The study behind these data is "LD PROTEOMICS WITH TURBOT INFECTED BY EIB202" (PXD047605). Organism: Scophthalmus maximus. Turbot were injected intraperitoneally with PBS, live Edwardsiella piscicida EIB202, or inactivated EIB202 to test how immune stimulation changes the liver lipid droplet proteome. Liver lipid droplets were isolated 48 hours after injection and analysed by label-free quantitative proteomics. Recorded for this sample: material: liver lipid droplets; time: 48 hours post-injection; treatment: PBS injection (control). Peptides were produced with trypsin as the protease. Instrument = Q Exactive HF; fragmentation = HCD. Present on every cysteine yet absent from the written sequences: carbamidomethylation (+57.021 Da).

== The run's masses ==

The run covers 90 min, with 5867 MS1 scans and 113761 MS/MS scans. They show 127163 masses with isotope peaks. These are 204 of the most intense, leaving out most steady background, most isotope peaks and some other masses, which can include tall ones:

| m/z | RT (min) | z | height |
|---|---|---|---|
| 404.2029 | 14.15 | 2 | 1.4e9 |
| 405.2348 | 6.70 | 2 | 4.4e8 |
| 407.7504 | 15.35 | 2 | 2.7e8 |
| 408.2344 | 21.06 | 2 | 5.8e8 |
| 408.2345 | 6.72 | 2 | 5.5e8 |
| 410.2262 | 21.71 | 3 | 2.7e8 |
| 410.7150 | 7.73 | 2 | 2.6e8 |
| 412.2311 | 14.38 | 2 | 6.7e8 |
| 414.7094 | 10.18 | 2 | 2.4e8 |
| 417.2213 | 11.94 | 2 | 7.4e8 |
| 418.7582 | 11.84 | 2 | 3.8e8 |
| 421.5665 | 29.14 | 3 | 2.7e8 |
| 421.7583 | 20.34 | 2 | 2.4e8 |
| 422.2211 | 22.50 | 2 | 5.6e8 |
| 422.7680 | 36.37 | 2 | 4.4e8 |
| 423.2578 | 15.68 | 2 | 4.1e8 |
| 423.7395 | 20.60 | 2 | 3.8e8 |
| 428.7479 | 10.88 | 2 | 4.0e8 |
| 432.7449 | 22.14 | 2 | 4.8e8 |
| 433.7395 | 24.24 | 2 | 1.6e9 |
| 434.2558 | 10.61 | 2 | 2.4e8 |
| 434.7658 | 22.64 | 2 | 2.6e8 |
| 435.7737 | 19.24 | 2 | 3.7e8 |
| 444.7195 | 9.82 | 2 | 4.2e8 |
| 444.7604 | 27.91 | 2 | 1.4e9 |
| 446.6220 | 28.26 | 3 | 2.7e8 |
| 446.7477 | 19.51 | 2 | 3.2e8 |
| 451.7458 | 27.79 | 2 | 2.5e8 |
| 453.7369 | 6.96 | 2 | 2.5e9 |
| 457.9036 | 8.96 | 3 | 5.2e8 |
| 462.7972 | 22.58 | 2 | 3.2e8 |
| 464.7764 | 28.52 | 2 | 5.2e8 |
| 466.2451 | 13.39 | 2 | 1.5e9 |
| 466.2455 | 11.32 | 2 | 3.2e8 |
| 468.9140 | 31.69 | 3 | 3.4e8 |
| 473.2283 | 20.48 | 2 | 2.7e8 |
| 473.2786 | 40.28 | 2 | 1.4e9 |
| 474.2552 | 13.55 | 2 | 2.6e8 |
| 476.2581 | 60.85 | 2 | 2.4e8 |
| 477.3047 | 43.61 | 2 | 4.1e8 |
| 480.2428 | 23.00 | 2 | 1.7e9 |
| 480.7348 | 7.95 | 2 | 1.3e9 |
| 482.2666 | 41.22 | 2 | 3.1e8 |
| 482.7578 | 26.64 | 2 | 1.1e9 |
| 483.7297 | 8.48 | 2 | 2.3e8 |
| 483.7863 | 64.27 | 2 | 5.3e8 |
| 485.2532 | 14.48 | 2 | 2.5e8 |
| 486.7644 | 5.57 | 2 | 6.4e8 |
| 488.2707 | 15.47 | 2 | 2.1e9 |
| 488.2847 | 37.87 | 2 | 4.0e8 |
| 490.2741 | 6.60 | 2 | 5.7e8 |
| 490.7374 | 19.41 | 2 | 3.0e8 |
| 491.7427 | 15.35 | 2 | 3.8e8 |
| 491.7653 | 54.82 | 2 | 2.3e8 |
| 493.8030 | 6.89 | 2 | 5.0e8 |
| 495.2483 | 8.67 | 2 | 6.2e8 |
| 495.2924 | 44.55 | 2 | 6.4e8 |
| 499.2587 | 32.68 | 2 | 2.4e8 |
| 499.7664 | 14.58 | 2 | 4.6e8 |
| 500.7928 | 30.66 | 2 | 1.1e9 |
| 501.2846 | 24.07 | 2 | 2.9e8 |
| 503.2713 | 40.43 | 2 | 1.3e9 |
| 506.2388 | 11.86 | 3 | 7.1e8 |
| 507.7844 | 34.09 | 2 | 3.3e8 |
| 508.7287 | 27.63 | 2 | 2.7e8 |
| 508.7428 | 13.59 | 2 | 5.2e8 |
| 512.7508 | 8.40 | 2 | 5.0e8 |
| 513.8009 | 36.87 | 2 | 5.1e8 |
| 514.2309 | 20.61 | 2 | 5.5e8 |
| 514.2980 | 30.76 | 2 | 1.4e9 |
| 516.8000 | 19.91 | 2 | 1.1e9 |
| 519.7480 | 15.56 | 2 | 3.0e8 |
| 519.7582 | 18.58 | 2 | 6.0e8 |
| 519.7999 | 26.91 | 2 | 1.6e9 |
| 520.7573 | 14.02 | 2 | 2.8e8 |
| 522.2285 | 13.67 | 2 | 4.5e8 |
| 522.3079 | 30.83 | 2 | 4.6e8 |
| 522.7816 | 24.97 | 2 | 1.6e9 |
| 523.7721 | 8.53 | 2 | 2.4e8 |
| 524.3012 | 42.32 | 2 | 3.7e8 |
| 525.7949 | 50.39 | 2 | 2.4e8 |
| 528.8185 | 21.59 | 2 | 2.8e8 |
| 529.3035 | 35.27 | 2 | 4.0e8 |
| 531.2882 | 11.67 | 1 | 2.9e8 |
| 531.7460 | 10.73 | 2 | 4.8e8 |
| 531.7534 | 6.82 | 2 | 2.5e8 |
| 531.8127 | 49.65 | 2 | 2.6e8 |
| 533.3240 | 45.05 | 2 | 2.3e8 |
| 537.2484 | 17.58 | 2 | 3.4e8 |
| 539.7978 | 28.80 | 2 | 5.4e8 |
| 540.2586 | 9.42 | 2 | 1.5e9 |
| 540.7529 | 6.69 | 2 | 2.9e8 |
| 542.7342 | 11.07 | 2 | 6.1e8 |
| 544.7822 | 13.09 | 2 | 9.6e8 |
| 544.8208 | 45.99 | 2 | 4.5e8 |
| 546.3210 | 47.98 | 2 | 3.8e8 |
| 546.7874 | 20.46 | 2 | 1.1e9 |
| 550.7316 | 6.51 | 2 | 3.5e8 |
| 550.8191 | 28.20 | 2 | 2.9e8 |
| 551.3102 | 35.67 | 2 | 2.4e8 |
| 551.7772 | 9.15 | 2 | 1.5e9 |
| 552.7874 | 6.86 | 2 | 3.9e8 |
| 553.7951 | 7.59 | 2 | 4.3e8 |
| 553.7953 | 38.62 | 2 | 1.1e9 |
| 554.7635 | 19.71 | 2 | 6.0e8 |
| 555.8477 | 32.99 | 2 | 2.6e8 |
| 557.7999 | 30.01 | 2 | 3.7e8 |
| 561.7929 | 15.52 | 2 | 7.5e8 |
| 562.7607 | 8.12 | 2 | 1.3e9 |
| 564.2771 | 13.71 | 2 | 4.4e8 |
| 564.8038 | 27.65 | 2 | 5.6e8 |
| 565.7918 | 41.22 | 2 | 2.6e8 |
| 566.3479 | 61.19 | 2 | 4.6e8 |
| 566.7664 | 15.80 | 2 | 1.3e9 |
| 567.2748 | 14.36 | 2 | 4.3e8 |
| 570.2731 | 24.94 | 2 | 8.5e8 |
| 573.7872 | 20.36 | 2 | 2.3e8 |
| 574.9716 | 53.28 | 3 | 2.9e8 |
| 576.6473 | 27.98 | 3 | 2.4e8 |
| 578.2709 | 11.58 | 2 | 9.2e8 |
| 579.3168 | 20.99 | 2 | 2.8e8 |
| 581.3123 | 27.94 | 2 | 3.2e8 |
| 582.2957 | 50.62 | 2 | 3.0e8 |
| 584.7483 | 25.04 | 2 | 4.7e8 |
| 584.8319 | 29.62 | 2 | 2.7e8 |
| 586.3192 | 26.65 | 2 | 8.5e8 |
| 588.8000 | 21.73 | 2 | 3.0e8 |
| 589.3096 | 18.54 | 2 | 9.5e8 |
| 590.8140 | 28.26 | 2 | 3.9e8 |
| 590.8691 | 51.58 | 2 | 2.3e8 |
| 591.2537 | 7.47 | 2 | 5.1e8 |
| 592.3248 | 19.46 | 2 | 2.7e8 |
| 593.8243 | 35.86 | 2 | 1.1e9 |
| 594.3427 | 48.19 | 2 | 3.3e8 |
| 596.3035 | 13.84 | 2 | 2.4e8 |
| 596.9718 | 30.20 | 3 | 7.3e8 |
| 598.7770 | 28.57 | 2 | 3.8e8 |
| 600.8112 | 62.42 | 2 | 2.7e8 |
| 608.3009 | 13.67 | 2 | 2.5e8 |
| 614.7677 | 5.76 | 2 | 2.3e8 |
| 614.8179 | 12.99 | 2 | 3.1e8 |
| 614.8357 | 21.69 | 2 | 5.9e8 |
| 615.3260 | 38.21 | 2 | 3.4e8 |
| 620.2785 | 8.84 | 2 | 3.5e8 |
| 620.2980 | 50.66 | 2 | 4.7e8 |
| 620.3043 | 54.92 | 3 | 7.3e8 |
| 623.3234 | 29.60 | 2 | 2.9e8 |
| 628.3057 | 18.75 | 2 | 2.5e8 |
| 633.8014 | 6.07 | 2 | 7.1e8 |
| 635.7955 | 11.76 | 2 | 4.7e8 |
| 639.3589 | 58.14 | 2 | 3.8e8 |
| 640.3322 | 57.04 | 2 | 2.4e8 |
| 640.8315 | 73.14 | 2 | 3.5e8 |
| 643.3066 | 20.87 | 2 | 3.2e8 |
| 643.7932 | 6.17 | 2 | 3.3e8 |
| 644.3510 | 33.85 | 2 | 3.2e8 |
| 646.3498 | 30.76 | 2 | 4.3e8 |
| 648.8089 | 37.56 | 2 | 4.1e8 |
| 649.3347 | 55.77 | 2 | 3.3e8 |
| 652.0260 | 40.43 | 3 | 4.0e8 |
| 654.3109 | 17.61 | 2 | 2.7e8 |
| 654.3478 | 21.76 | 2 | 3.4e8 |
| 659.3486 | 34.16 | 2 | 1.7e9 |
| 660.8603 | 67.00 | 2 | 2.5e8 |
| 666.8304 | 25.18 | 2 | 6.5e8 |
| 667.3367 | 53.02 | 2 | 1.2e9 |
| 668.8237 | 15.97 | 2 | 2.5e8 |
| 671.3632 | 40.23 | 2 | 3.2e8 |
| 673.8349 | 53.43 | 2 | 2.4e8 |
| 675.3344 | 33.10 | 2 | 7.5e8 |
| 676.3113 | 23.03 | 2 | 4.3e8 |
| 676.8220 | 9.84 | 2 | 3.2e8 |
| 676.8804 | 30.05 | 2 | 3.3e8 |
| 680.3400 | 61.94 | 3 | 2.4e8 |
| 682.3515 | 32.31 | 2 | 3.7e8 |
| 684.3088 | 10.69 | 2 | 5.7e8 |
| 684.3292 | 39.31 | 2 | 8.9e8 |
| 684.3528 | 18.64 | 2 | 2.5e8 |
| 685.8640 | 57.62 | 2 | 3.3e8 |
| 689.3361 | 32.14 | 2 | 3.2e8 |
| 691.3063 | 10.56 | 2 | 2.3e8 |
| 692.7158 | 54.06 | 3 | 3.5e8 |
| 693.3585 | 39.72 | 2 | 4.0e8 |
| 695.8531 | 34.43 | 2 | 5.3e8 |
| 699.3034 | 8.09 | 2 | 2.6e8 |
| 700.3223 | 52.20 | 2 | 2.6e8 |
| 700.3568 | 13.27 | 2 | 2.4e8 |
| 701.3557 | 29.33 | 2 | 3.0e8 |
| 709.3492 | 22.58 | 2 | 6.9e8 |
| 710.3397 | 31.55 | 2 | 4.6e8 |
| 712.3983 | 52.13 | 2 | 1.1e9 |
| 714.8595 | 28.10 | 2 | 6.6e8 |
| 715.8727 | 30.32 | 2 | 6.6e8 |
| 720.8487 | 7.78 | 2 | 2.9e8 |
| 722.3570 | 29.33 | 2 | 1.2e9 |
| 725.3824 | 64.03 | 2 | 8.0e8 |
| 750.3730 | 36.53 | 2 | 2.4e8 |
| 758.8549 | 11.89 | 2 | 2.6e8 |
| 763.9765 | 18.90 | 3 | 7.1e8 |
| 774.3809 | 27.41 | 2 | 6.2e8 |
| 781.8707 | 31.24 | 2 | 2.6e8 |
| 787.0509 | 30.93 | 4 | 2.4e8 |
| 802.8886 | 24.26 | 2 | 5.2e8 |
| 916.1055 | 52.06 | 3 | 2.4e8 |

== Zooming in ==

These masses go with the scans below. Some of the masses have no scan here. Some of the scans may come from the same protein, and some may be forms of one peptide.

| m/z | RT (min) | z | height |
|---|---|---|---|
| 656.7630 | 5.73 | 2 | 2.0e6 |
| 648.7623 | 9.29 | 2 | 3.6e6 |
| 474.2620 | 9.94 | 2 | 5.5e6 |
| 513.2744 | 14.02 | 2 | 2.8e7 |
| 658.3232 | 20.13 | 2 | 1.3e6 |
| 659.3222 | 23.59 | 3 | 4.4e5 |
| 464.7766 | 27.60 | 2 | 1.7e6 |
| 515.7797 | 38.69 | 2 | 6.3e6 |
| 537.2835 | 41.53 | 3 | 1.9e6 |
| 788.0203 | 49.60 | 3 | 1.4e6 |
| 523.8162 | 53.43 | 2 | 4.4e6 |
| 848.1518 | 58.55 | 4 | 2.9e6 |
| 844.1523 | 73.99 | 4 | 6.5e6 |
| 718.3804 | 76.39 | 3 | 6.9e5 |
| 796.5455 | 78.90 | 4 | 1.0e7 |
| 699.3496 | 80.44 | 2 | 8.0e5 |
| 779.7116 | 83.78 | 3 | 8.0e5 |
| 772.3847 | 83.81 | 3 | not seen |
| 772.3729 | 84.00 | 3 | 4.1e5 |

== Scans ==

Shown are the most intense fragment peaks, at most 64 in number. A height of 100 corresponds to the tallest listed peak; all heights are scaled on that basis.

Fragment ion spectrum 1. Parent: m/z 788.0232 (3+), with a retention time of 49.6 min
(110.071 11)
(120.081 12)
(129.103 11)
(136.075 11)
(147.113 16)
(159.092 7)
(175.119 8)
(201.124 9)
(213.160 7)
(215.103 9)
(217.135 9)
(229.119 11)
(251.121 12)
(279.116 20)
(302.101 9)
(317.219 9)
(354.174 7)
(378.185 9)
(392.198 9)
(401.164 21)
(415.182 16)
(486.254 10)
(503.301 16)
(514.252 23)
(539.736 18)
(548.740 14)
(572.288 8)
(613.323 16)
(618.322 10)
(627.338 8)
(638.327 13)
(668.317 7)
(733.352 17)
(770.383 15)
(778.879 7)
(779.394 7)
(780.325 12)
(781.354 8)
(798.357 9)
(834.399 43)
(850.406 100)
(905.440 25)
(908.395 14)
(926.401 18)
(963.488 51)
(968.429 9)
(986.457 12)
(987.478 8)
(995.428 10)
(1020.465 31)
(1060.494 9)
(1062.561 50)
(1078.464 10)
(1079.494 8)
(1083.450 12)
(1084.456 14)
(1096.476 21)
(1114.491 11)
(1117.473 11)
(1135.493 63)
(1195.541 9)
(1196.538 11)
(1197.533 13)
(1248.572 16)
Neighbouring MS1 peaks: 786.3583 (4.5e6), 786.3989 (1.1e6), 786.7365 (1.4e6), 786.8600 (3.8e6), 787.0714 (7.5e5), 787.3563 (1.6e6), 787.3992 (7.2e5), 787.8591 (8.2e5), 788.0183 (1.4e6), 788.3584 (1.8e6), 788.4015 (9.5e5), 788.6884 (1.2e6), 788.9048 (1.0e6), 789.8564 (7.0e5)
Marked peaks: 110.07 -> imm(H) | 129.10 -> y1-H2O | 147.11 -> y1 | 159.09 -> imm(W) | 302.10 -> DDA internal | 317.22 -> y3 | 415.18 -> LDDA internal | 503.30 -> y4 | 548.74 -> b10-H2O^2 | 618.32 -> y5 | 733.35 -> y6 | 780.33 -> b7-H2O | 798.36 -> b7 | 834.40 -> y7 | 905.44 -> y8 | 908.40 -> b8-H2O | 926.40 -> b8 | 995.43 -> b9-H2O | 1020.47 -> y9 | 1096.48 -> b10-H2O | 1114.49 -> b10 | 1117.47 -> y10-H2O | 1135.49 -> y10 | 1248.57 -> y11
Proposed sequence: EEIAHSMQSTLDDATDDWGIK 99%
Protein: Putative erythrocyte band 7 integral membrane protein isoform 2 (stom, A0A2U9CFT8)

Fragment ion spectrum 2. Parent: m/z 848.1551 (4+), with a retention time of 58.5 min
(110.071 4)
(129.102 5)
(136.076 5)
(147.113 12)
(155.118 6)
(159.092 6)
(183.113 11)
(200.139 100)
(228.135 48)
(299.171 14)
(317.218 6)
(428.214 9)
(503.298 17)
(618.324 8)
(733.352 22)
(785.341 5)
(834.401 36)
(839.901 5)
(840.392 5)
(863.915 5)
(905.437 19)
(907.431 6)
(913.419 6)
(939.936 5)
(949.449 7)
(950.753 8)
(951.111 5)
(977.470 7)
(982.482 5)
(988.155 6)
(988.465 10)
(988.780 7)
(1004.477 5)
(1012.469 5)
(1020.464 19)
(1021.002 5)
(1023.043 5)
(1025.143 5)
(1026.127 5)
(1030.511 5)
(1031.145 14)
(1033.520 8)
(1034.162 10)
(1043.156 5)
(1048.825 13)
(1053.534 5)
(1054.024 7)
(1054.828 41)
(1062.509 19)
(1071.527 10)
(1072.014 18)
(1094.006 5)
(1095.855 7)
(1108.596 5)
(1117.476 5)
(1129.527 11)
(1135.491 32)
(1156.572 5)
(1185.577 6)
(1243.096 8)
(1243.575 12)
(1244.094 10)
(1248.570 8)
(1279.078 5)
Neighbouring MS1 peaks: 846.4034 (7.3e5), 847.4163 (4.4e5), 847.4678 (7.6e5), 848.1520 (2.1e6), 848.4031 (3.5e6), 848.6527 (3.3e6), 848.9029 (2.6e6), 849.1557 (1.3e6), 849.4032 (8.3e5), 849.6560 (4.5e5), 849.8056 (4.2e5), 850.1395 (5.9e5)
Against scan 1, the neutral mass is about 1027.54 Da heavier. The peaks in common include that scan's y4, y5, y6, y7, y8, y9, y10 and y11.
Marked peaks: 110.07 -> imm(H) | 129.10 -> y1-H2O | 147.11 -> y1 | 159.09 -> imm(W) | 200.14 -> a2 | 228.14 -> b2 | 299.17 -> b3 | 317.22 -> y3 | 428.21 -> b4 | 503.30 -> y4 | 618.32 -> y5 | 733.35 -> y6 | 834.40 -> y7 | 905.44 -> y8 | 977.47 -> b17^2 | 1012.47 -> b18-NH3^2 | 1020.46 -> y9 | 1031.15 -> y27^3 | 1054.83 -> y28^3 | 1062.51 -> b19-H2O^2 | 1117.48 -> y10-H2O | 1135.49 -> y10 | 1185.58 -> b21^2 | 1248.57 -> y11
Proposed sequence: NLAEILSDREEIAHSM(+15.99)QSTLDDATDDWGIK 99%
Protein: Putative erythrocyte band 7 integral membrane protein isoform 2 (stom, A0A2U9CFT8)

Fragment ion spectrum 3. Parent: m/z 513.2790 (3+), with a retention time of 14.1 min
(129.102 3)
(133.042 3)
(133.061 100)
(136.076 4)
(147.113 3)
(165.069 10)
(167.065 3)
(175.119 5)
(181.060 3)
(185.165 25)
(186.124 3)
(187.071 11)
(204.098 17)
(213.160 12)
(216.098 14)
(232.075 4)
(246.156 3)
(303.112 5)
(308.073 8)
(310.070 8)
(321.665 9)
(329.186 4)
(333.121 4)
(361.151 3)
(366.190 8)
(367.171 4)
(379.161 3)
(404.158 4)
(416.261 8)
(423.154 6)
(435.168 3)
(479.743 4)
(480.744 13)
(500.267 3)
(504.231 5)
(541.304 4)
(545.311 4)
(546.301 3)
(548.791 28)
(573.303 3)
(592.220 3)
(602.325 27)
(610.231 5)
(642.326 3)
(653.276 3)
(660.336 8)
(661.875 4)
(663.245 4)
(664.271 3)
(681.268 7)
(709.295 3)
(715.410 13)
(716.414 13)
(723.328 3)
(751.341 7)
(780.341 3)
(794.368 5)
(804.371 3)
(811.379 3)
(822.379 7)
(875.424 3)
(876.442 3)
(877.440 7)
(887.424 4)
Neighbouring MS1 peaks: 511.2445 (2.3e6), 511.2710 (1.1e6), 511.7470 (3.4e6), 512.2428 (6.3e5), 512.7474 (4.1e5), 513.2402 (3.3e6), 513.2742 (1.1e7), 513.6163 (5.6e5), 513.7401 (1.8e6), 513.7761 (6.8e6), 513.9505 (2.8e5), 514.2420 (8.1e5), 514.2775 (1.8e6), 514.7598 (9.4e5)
Marked peaks: 175.12 -> y1 | 216.10 -> b2 | 329.19 -> b3 | 500.27 -> y9^2 | 541.30 -> y5 | 548.79 -> y10^2 | 661.88 -> y12^2
Proposed sequence: SQLLPSQDKPTAPR 90%
Protein: Proteasome inhibitor PI31 subunit (psmf1, A0A2U9BEI6)

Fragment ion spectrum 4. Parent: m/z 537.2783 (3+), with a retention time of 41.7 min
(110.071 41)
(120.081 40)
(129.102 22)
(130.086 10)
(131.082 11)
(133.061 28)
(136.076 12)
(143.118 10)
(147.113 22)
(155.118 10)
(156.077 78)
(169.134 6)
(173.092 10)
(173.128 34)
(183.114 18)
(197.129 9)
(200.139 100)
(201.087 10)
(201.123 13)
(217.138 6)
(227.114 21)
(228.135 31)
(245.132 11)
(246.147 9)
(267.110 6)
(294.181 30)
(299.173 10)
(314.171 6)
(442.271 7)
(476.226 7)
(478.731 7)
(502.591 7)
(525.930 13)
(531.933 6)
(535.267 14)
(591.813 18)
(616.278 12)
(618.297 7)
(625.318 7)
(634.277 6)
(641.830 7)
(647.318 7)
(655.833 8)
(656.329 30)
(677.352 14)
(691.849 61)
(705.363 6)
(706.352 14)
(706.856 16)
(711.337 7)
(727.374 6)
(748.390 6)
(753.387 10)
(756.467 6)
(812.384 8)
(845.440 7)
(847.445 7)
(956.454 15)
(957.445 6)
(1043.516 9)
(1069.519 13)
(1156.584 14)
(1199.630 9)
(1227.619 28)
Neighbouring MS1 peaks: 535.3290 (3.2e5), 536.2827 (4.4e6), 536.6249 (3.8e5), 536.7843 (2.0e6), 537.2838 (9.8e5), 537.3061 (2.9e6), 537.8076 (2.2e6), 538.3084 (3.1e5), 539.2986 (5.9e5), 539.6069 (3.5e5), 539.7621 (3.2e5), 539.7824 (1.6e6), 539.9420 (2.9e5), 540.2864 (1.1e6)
Marked peaks: 110.07 -> imm(H) | 156.08 -> y1 | 173.09 -> AE-CO internal | 173.13 -> LS-CO internal | 183.11 -> LS-H2O internal | 200.14 -> a2 | 201.09 -> AE internal | 201.12 -> LS internal | 227.11 -> y2 | 228.14 -> b2 | 299.17 -> b3 | 314.17 -> LAE internal | 478.73 -> y8^2 | 535.27 -> y9^2 | 591.81 -> y10^2 | 647.32 -> y11-H2O^2 | 656.33 -> y11^2 | 691.85 -> y12^2 | 748.39 -> y13^2 | 956.45 -> y8 | 1069.52 -> y9
Proposed sequence: NLAEILSDREEIAH 99%
Protein: Putative erythrocyte band 7 integral membrane protein isoform 2 (stom, A0A2U9CFT8)

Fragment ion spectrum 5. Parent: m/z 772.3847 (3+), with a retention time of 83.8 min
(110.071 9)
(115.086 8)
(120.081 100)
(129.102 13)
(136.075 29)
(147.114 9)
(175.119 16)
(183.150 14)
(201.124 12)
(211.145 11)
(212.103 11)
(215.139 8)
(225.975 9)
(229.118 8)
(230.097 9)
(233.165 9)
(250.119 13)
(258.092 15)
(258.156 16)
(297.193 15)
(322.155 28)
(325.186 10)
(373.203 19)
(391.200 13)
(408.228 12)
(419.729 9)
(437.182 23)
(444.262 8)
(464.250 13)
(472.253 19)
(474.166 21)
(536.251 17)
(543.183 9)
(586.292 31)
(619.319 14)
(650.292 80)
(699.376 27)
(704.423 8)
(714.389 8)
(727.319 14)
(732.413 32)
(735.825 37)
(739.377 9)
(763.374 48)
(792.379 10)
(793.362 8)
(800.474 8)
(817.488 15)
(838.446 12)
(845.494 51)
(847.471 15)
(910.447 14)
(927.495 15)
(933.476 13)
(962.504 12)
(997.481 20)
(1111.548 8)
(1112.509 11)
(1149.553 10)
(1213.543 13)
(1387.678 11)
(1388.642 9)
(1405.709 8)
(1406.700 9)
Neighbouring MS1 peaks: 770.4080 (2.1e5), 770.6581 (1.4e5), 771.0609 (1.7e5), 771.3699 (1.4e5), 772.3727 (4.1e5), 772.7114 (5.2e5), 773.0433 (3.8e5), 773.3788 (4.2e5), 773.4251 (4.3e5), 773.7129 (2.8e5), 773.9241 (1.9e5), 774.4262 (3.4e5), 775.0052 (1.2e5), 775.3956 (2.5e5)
Marked peaks: 120.08 -> imm(F) | 175.12 -> y1 | 183.15 -> LP-CO internal | 211.15 -> LP internal | 212.10 -> b3 | 230.10 -> PC-CO internal | 258.09 -> PC internal | 258.16 -> y2-CH4SO | 297.19 -> a4 | 322.16 -> y2 | 325.19 -> b4 | 408.23 -> LFF internal | 437.18 -> y3 | 444.26 -> a5 | 472.25 -> b5 | 474.17 -> PCTD internal | 536.25 -> y4 | 586.29 -> y5-CH4SO | 619.32 -> b6 | 650.29 -> y5 | 699.38 -> y6-CH4SO | 714.39 -> b7-H2O | 727.32 -> y12-NH3^2 | 732.41 -> b7 | 735.83 -> y12^2 | 763.37 -> y6 | 845.49 -> b8 | 910.45 -> y7 | 933.48 -> y8-CH4SO | 997.48 -> y8 | 1112.51 -> y9 | 1149.55 -> y10-CH4SO | 1213.54 -> y10 | 1387.68 -> b13-H2O
Proposed sequence: GPGLFFILPCTDSFINVDM(+15.99)R 90%
Protein: Putative erythrocyte band 7 integral membrane protein isoform 2 (stom, A0A2U9CFT8)

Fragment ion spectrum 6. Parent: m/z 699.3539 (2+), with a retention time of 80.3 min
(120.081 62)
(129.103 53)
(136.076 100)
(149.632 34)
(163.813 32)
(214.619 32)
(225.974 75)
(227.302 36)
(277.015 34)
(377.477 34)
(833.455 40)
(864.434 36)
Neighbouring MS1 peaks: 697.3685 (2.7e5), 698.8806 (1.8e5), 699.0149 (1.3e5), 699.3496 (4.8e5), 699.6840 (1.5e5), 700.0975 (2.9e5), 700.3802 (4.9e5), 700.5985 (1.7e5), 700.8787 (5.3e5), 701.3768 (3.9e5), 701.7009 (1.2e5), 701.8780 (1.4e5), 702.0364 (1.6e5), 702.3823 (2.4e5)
Marked peaks: 136.08 -> imm(Y) | 833.46 -> y8
Proposed sequence: KSYADSGQSVSLR 60%
Protein: phosphatidylinositol-3,4,5-trisphosphate 5-phosphatase (A0A8D2ZGF9), if the peptide is right

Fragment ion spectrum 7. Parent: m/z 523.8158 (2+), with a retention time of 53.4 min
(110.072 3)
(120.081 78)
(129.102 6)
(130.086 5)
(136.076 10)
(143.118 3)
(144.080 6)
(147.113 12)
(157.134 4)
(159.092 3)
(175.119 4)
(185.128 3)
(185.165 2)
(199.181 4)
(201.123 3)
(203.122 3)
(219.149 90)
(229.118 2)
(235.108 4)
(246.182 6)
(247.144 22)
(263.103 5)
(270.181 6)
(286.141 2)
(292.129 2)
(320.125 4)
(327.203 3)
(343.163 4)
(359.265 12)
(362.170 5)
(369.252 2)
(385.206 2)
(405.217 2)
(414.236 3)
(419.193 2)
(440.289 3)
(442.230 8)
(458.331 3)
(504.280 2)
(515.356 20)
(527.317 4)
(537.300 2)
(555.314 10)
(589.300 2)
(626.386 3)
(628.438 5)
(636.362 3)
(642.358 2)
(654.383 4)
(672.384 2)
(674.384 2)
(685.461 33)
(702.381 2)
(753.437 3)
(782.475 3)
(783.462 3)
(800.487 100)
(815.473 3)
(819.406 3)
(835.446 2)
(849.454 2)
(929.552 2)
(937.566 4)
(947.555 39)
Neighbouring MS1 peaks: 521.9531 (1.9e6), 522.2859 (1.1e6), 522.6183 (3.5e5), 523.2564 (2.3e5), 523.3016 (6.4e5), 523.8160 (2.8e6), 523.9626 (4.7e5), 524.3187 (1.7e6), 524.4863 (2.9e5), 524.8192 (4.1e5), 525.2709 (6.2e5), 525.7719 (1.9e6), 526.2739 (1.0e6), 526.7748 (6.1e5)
Marked peaks: 120.08 -> imm(F) | 129.10 -> y1-H2O | 130.09 -> y1-NH3 | 147.11 -> y1 | 219.15 -> a2 | 235.11 -> FD-CO internal | 246.18 -> y2 | 247.14 -> b2 | 263.10 -> FD internal | 270.18 -> IGV internal | 286.14 -> DGI internal | 320.13 -> FDG internal | 327.20 -> GIGV internal | 343.16 -> DGIG internal | 359.27 -> y3 | 362.17 -> b3 | 369.25 -> GVLV internal | 419.19 -> b4 | 458.33 -> y4 | 515.36 -> y5 | 589.30 -> b6 | 628.44 -> y6 | 685.46 -> y7 | 782.48 -> y8-H2O | 783.46 -> y8-NH3 | 800.49 -> y8 | 929.55 -> y9-H2O | 947.56 -> y9
Proposed sequence: VFDGIGVLVK 99%
Protein: Putative ES1 protein-like mitochondrial-like (si:ch211-153b23.5, A0A2U9C5A5)

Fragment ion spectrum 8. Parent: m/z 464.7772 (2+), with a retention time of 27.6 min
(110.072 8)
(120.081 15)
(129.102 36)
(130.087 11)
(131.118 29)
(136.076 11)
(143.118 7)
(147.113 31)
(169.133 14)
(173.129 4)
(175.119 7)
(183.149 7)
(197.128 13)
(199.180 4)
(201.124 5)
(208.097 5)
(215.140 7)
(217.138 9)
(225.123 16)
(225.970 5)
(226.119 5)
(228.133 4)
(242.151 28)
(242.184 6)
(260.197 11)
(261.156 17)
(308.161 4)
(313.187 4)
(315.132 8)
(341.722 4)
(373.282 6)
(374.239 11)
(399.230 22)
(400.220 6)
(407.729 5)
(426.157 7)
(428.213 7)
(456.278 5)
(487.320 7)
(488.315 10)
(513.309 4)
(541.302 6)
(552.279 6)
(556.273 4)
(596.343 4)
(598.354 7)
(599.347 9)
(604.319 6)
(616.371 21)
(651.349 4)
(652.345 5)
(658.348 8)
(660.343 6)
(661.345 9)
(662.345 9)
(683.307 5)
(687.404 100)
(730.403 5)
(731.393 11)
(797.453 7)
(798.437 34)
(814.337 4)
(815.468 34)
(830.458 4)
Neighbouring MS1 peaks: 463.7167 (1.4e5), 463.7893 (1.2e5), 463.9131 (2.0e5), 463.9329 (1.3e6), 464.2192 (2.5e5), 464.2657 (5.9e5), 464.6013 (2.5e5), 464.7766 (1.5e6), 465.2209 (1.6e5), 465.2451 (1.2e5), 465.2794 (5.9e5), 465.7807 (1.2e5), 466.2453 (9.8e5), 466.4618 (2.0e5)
Marked peaks: 129.10 -> y1-H2O | 130.09 -> y1-NH3 | 147.11 -> y1 | 225.12 -> b2-NH3 | 242.15 -> b2 | 260.20 -> y2 | 313.19 -> b3 | 315.13 -> AQD internal | 373.28 -> y3 | 399.23 -> y7-H2O^2 | 428.21 -> AQDL internal | 556.27 -> b5 | 598.35 -> y5-H2O | 599.35 -> y5-NH3 | 616.37 -> y5 | 651.35 -> b6-H2O | 687.40 -> y6 | 797.45 -> y7-H2O | 798.44 -> y7-NH3 | 815.47 -> y7
Proposed sequence: IQAQDLLK 99%
Protein: procollagen-proline 3-dioxygenase (p3h1, A0A2U9BHL2)

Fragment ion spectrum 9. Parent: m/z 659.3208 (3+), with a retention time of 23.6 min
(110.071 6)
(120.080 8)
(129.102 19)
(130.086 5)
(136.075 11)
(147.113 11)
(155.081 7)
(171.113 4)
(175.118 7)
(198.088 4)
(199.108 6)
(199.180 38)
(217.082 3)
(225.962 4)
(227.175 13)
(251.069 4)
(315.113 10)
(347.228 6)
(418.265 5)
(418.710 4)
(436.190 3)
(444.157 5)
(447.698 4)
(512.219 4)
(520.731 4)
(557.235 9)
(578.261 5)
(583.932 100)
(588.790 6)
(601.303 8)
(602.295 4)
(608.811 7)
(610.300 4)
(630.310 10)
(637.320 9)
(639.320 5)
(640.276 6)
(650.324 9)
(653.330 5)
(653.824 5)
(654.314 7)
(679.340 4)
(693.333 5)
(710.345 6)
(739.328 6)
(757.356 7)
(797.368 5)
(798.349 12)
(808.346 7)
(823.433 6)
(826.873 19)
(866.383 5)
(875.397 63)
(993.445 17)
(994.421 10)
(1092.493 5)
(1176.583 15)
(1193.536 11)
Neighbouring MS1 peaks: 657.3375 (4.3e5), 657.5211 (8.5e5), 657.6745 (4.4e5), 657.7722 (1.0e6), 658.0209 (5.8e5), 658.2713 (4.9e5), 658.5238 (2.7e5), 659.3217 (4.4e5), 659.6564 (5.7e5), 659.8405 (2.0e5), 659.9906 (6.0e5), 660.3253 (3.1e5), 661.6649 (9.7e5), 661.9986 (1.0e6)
Marked peaks: 129.10 -> y1-H2O | 130.09 -> y1-NH3 | 147.11 -> y1 | 199.18 -> a2 | 227.18 -> b2 | 315.11 -> PGC internal | 436.19 -> y3 | 444.16 -> PGCE internal | 583.93 -> y15^3 | 653.82 -> y11^2 | 693.33 -> y5 | 798.35 -> y13^2 | 808.35 -> y6 | 826.87 -> y14^2 | 866.38 -> y15-H2O^2 | 875.40 -> y15^2 | 993.45 -> y8 | 1092.49 -> y9 | 1193.54 -> y10
Proposed sequence: ILPGCELTVGQDKECEK 99%
Protein: Putative ES1 protein-like mitochondrial-like (si:ch211-153b23.5, A0A2U9C5A5)

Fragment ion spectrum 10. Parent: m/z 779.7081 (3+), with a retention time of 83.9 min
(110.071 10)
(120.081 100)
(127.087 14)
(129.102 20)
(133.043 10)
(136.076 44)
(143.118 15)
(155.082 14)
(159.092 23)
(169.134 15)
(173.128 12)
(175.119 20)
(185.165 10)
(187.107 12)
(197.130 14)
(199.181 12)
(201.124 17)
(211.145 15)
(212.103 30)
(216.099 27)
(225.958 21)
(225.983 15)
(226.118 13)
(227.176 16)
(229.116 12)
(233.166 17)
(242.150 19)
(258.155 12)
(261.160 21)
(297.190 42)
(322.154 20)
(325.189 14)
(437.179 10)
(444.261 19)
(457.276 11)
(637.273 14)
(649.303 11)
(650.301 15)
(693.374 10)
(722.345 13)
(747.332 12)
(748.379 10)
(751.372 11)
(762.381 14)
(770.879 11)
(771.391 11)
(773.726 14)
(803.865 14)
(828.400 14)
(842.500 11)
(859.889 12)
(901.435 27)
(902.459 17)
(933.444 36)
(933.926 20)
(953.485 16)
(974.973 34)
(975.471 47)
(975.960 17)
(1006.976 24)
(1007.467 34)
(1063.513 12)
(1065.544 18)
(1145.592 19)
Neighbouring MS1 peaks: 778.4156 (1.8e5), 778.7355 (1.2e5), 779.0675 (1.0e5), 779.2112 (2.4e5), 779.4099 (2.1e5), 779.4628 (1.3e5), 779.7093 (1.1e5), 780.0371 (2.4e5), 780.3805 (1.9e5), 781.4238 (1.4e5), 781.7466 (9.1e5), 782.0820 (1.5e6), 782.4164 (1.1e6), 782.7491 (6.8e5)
Marked peaks: 120.08 -> imm(F) | 127.09 -> a2 | 133.04 -> imm(C(cam)) | 155.08 -> b2 | 175.12 -> y1 | 212.10 -> b3 | 258.16 -> y2-CH4SO | 297.19 -> a4 | 322.15 -> y2 | 325.19 -> b4 | 437.18 -> y3 | 650.30 -> y5 | 859.89 -> y14^2 | 901.44 -> y15-CH4SO^2 | 933.44 -> y15^2 | 974.97 -> y16-CH4SO^2 | 975.47 -> y16-CH4SO^2+i | 1006.98 -> y16^2 | 1063.51 -> y17^2
Proposed sequence: GPGLFFILPCTDSFINVDM(+15.99)R with a sodium ion in place of a proton (+21.982 Da); the site is not settled 40%
Protein: Putative erythrocyte band 7 integral membrane protein isoform 2 (stom, A0A2U9CFT8), if the peptide is right

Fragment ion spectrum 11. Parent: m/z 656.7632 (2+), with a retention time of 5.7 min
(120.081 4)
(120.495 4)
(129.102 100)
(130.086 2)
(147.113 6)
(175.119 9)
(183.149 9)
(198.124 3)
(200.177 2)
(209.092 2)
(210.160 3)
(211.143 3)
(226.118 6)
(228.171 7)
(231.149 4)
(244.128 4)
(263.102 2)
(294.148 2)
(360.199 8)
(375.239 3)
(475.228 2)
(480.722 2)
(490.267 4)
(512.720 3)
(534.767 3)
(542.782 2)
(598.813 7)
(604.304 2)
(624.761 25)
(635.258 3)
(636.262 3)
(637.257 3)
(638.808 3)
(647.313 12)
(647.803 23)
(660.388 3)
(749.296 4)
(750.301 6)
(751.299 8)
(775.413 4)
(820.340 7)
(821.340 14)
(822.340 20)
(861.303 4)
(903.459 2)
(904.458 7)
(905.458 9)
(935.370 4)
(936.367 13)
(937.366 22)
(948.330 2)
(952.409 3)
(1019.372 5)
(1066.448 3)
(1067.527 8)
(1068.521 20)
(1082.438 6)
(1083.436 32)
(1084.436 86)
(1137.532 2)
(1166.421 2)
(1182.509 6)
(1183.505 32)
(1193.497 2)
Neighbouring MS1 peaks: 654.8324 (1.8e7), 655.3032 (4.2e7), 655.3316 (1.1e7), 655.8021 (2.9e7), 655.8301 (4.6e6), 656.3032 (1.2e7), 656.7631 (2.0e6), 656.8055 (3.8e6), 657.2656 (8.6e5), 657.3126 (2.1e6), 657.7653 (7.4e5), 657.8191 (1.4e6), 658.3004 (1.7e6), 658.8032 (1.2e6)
Marked peaks: 129.10 -> y1-H2O | 130.09 -> y1-NH3 | 147.11 -> y1 | 294.15 -> y2 | 480.72 -> y9-CH4SO^2 | 512.72 -> y9^2 | 624.76 -> precursor-CH4SO^2 | 861.30 -> b7 | 948.33 -> b8 | 1019.37 -> b9
Proposed sequence: (+42.01)-MDGDREDSAM(+15.99)K 90%
Protein: Putative erythrocyte band 7 integral membrane protein isoform 2 (stom, A0A2U9CFT8)
Probable second peptide in the scan: KVFDANCDNAR (2+, m/z 655.30): 175.12 -> y1 | 228.17 -> b2 | 360.20 -> y3 | 375.24 -> b3 | 475.23 -> y4 | 490.27 -> b4 | 635.26 -> y5 | 749.30 -> y6 | 820.34 -> y7

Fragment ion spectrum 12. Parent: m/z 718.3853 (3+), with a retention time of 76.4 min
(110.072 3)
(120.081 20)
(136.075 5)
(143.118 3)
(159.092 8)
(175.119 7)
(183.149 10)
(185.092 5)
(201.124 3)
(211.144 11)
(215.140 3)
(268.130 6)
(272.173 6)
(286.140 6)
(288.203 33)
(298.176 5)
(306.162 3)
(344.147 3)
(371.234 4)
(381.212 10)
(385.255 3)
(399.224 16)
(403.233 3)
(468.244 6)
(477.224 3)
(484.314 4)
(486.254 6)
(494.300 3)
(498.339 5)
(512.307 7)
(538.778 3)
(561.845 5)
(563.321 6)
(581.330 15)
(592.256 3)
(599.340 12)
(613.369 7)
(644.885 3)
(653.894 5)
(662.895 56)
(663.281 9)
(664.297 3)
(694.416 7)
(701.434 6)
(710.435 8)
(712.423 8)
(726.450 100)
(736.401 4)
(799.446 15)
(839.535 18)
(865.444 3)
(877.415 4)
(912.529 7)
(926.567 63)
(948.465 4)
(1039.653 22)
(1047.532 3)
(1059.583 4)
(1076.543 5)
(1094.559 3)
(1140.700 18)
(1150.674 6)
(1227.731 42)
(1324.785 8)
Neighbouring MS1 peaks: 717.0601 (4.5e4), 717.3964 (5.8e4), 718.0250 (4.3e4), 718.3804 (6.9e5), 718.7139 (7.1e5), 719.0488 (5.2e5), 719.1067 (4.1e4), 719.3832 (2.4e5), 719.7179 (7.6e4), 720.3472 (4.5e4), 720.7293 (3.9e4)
Marked peaks: no assignments
Proposed sequence: no confident match

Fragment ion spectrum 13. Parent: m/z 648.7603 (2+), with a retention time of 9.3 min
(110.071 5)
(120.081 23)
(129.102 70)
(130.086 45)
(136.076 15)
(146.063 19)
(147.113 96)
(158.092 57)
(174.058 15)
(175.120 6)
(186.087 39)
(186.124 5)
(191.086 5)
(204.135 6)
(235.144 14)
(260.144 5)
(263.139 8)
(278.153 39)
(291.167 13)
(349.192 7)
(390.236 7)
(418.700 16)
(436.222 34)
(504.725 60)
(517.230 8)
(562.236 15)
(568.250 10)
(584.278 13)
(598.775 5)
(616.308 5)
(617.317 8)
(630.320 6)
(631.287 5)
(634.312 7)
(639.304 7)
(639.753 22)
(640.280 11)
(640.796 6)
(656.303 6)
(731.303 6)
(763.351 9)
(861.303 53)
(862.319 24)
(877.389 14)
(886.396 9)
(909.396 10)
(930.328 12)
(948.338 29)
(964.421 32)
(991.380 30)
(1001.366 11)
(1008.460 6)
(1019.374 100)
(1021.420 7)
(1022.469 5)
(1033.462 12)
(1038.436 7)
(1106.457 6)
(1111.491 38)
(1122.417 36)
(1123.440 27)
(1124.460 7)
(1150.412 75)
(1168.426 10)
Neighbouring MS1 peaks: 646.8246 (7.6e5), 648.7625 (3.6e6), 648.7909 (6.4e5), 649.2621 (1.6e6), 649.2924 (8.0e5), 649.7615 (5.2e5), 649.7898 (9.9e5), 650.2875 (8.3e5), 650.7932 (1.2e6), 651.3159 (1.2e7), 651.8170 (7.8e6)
Relative to scan 11, this peptide measures about 16.01 Da lighter. Shared peaks include that scan's b7, b8, b9 and y1. Shifted by that mass, divided by the ion's charge: that scan's y9^2 to 504.73.
Marked peaks: 129.10 -> y1-H2O | 130.09 -> y1-NH3 | 146.06 -> a1 | 147.11 -> y1 | 174.06 -> b1 | 260.14 -> y2-H2O | 278.15 -> y2 | 349.19 -> y3 | 418.70 -> y7^2 | 436.22 -> y4 | 504.73 -> y9^2 | 562.24 -> y10^2 | 639.75 -> precursor-H2O^2 | 861.30 -> b7 | 930.33 -> b8-H2O | 948.34 -> b8 | 991.38 -> a9 | 1001.37 -> b9-H2O | 1019.37 -> b9 | 1122.42 -> a10 | 1150.41 -> b10
Proposed sequence: (+42.01)-MDGDREDSAMK 90%
Protein: Putative erythrocyte band 7 integral membrane protein isoform 2 (stom, A0A2U9CFT8)

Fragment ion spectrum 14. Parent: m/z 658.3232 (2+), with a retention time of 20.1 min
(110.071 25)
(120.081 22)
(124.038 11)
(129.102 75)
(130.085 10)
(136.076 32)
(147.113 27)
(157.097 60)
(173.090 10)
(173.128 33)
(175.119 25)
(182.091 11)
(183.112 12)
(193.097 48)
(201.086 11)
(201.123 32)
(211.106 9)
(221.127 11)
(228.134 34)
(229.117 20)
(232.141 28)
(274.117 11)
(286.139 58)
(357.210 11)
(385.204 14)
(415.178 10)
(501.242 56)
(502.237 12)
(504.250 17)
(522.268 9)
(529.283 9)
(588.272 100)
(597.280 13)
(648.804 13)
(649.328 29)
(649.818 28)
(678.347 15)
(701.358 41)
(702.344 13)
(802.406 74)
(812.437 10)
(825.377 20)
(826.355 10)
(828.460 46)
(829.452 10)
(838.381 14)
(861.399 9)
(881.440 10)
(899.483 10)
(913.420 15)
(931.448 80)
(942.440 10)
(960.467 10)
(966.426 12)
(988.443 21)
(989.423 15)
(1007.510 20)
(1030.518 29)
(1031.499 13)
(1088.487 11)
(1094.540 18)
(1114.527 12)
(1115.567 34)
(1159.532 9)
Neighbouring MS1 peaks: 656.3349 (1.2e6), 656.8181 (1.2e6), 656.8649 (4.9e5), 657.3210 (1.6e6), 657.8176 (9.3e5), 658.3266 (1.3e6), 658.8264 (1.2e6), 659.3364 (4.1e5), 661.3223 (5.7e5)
Marked peaks: 129.10 -> a2 | 157.10 -> b2 | 173.13 -> IS-CO internal | 175.12 -> y1 | 183.11 -> IS-H2O internal | 201.12 -> IS internal | 211.11 -> VE-H2O internal | 229.12 -> VE internal | 232.14 -> y2 | 286.14 -> b3 | 385.20 -> b4 | 501.24 -> y5 | 588.27 -> y6 | 649.33 -> precursor-H2O^2 | 649.82 -> precursor-NH3^2 | 701.36 -> y7 | 802.41 -> y8 | 931.45 -> y9 | 1030.52 -> y10
Proposed sequence: GVEVETISPGDGR 90%
Protein: peptidylprolyl isomerase (SMAX5B_008292, A0A2U9CSV1)

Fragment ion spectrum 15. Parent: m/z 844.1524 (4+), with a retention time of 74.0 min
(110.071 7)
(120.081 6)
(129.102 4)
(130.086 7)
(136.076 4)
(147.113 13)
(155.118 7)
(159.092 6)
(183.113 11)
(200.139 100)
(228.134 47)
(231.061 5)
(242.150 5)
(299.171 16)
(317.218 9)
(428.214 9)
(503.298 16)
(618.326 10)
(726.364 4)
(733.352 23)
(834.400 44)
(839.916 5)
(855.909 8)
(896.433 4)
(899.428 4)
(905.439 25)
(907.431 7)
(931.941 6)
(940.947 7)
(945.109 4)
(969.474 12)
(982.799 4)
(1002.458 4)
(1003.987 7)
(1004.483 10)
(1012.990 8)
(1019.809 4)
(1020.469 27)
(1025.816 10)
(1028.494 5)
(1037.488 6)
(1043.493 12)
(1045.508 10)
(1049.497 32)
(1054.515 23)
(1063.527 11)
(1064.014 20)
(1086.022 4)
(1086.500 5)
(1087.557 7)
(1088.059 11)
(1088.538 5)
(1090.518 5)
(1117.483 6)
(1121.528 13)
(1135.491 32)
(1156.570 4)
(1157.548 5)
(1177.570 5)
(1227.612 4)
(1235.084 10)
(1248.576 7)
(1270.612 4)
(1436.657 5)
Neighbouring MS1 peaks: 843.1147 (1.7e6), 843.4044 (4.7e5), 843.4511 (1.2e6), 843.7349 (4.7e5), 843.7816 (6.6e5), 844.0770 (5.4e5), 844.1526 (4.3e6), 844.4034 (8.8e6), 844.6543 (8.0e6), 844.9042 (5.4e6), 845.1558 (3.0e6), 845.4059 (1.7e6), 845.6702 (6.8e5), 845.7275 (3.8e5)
Relative to scan 2, the neutral mass is about 16.01 Da lighter. Recurring here: that scan's y4, y5, y6, y7, y8, y9, y10 and y11. Moved by the same mass, divided by the ion's charge: that scan's b17^2 to 969.47, b21^2 to 1177.57, y27^3 to 1025.82, y28^3 to 1049.50.
Marked peaks: 110.07 -> imm(H) | 129.10 -> y1-H2O | 130.09 -> y1-NH3 | 147.11 -> y1 | 159.09 -> imm(W) | 200.14 -> a2 | 228.13 -> b2 | 231.06 -> DD internal | 299.17 -> b3 | 317.22 -> y3 | 428.21 -> b4 | 503.30 -> y4 | 618.33 -> y5 | 733.35 -> y6 | 834.40 -> y7 | 896.43 -> b16-H2O^2 | 905.44 -> y8 | 945.11 -> y25^3 | 969.47 -> b17^2 | 982.80 -> y26^3 | 1002.46 -> y9-H2O | 1003.99 -> b18-H2O^2 | 1004.48 -> b18-NH3^2 | 1012.99 -> b18^2 | 1020.47 -> y9 | 1025.82 -> y27^3 | 1049.50 -> y28^3 | 1054.52 -> b19-H2O^2 | 1117.48 -> y10-H2O | 1135.49 -> y10 | 1177.57 -> b21^2 | 1235.08 -> b22^2 | 1248.58 -> y11 | 1436.66 -> y13
Proposed sequence: NLAEILSDREEIAHSMQSTLDDATDDWGIK 99%
Protein: Putative erythrocyte band 7 integral membrane protein isoform 2 (stom, A0A2U9CFT8)

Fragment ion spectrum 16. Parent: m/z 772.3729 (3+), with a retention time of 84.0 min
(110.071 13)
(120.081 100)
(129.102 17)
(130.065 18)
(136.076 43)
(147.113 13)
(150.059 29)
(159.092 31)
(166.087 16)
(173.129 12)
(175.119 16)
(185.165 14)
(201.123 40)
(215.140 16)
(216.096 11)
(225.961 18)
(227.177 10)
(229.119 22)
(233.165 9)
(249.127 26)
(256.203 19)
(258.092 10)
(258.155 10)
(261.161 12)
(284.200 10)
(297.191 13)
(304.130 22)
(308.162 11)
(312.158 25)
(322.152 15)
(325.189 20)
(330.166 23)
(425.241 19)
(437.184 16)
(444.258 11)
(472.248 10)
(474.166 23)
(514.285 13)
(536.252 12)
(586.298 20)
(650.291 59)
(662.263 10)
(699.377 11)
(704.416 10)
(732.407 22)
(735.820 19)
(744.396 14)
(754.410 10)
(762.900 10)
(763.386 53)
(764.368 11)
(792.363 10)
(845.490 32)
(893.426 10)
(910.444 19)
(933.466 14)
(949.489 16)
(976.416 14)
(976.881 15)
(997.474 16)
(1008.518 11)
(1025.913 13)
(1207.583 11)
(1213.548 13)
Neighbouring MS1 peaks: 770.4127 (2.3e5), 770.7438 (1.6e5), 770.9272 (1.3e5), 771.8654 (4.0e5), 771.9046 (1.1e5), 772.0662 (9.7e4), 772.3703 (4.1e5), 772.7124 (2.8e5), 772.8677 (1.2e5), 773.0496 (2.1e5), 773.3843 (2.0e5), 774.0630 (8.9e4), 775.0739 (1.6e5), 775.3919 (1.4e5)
Same precursor as scan 5 and at about the same time. Shared peaks include scan 5's y2, y3, y4, y5, y7, y8, y10 and y12^2.
Marked peaks: 120.08 -> imm(F) | 175.12 -> y1 | 258.16 -> y2-CH4SO | 297.19 -> a4 | 322.15 -> y2 | 325.19 -> b4 | 437.18 -> y3 | 472.25 -> y4-CH4SO | 474.17 -> PCTD internal | 536.25 -> y4 | 586.30 -> y5-CH4SO | 650.29 -> y5 | 699.38 -> y6-CH4SO | 704.42 -> a7 | 732.41 -> b7 | 735.82 -> y12^2 | 792.36 -> y13^2 | 845.49 -> b8 | 893.43 -> y7-NH3 | 910.44 -> y7 | 997.47 -> y8 | 1213.55 -> y10
Proposed sequence: GPGLFFILPCTDSFINVDM(+15.99)R 90%
Protein: Putative erythrocyte band 7 integral membrane protein isoform 2 (stom, A0A2U9CFT8)

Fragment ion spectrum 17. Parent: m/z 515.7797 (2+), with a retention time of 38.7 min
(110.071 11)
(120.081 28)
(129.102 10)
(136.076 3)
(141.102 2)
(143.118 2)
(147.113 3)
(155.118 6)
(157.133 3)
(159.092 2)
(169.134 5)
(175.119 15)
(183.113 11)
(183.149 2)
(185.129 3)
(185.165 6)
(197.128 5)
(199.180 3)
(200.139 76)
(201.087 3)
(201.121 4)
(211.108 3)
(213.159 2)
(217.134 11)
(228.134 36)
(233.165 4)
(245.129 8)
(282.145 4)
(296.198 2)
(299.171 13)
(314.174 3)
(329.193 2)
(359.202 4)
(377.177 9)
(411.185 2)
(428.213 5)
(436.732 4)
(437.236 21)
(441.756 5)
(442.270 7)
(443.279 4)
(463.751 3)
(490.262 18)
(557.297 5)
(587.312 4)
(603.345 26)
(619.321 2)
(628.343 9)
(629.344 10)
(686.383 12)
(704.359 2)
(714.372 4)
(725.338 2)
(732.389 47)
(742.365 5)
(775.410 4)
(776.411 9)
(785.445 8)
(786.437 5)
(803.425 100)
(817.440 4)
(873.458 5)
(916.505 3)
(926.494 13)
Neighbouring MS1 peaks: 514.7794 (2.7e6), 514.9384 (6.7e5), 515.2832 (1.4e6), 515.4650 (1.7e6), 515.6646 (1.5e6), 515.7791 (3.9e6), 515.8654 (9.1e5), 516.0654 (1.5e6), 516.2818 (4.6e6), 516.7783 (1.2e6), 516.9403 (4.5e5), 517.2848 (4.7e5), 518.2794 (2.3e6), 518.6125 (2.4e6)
Relative to scan 4, this peptide measures about 579.27 Da lighter. Recurring here: scan 4's b2 and b3. Moved by the same mass: scan 4's y8 to 377.18 (y3 here), y9 to 490.26 (y4 here).
Marked peaks: 157.13 -> LA-CO internal | 175.12 -> y1 | 185.13 -> LA internal | 200.14 -> a2 | 201.09 -> AE internal | 211.11 -> b2-NH3 | 228.13 -> b2 | 282.15 -> b3-NH3 | 299.17 -> b3 | 377.18 -> y3 | 411.19 -> b4-NH3 | 428.21 -> b4 | 490.26 -> y4 | 603.35 -> y5 | 714.37 -> y6-H2O | 732.39 -> y6 | 803.43 -> y7 | 916.51 -> y8
Proposed sequence: NLAEILSDR 99%
Protein: Putative erythrocyte band 7 integral membrane protein isoform 2 (stom, A0A2U9CFT8)

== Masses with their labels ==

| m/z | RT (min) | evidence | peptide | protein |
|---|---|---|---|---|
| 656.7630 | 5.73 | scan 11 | (+42.01)-MDGDREDSAM(+15.99)K | stom |
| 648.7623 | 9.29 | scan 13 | (+42.01)-MDGDREDSAMK | stom |
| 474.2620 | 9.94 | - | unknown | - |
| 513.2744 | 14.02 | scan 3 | SQLLPSQDKPTAPR | psmf1 |
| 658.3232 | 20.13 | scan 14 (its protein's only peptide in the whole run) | GVEVETISPGDGR | peptidylprolyl isomerase (A0A2U9CSV1) (rests on one peptide) |
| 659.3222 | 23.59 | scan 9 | ILPGCELTVGQDKECEK | si:ch211-153b23.5 |
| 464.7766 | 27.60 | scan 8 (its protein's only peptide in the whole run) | IQAQDLLK | p3h1 (rests on one peptide) |
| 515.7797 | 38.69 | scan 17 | NLAEILSDR | stom |
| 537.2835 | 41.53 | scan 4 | NLAEILSDREEIAH | stom |
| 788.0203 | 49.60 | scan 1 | EEIAHSMQSTLDDATDDWGIK | stom |
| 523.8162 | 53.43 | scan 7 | VFDGIGVLVK | si:ch211-153b23.5 |
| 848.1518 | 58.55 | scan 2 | NLAEILSDREEIAHSM(+15.99)QSTLDDATDDWGIK | stom |
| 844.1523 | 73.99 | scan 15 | NLAEILSDREEIAHSMQSTLDDATDDWGIK | stom |
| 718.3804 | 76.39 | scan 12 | unknown | - |
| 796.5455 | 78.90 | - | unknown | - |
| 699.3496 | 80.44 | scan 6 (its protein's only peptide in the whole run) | KSYADSGQSVSLR (uncertain) | phosphatidylinositol-3,4,5-trisphosphate 5-phosphatase (A0A8D2ZGF9), if the peptide is right (rests on one peptide) |
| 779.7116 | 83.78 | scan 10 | GPGLFFILPCTDSFINVDM(+15.99)R and a sodium ion in place of a proton (+21.982 Da), position not fixed by the fragments (only a guess) | stom, if the peptide is right |
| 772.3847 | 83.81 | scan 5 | GPGLFFILPCTDSFINVDM(+15.99)R | stom |
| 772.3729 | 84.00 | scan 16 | GPGLFFILPCTDSFINVDM(+15.99)R | stom |

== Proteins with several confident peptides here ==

- Scans 1, 2, 4, 5, 11, 13, 15, 16 and 17: 6 peptides of Putative erythrocyte band 7 integral membrane protein isoform 2 (stom, A0A2U9CFT8). These scans cover residues 1-11, 92-111 and 173-202 of its 297 residues. Scan 10 may belong here too.
- Scans 7 and 9: 2 peptides of Putative ES1 protein-like mitochondrial-like (si:ch211-153b23.5, A0A2U9C5A5). These scans cover residues 156-172 and 220-229 of its 235 residues.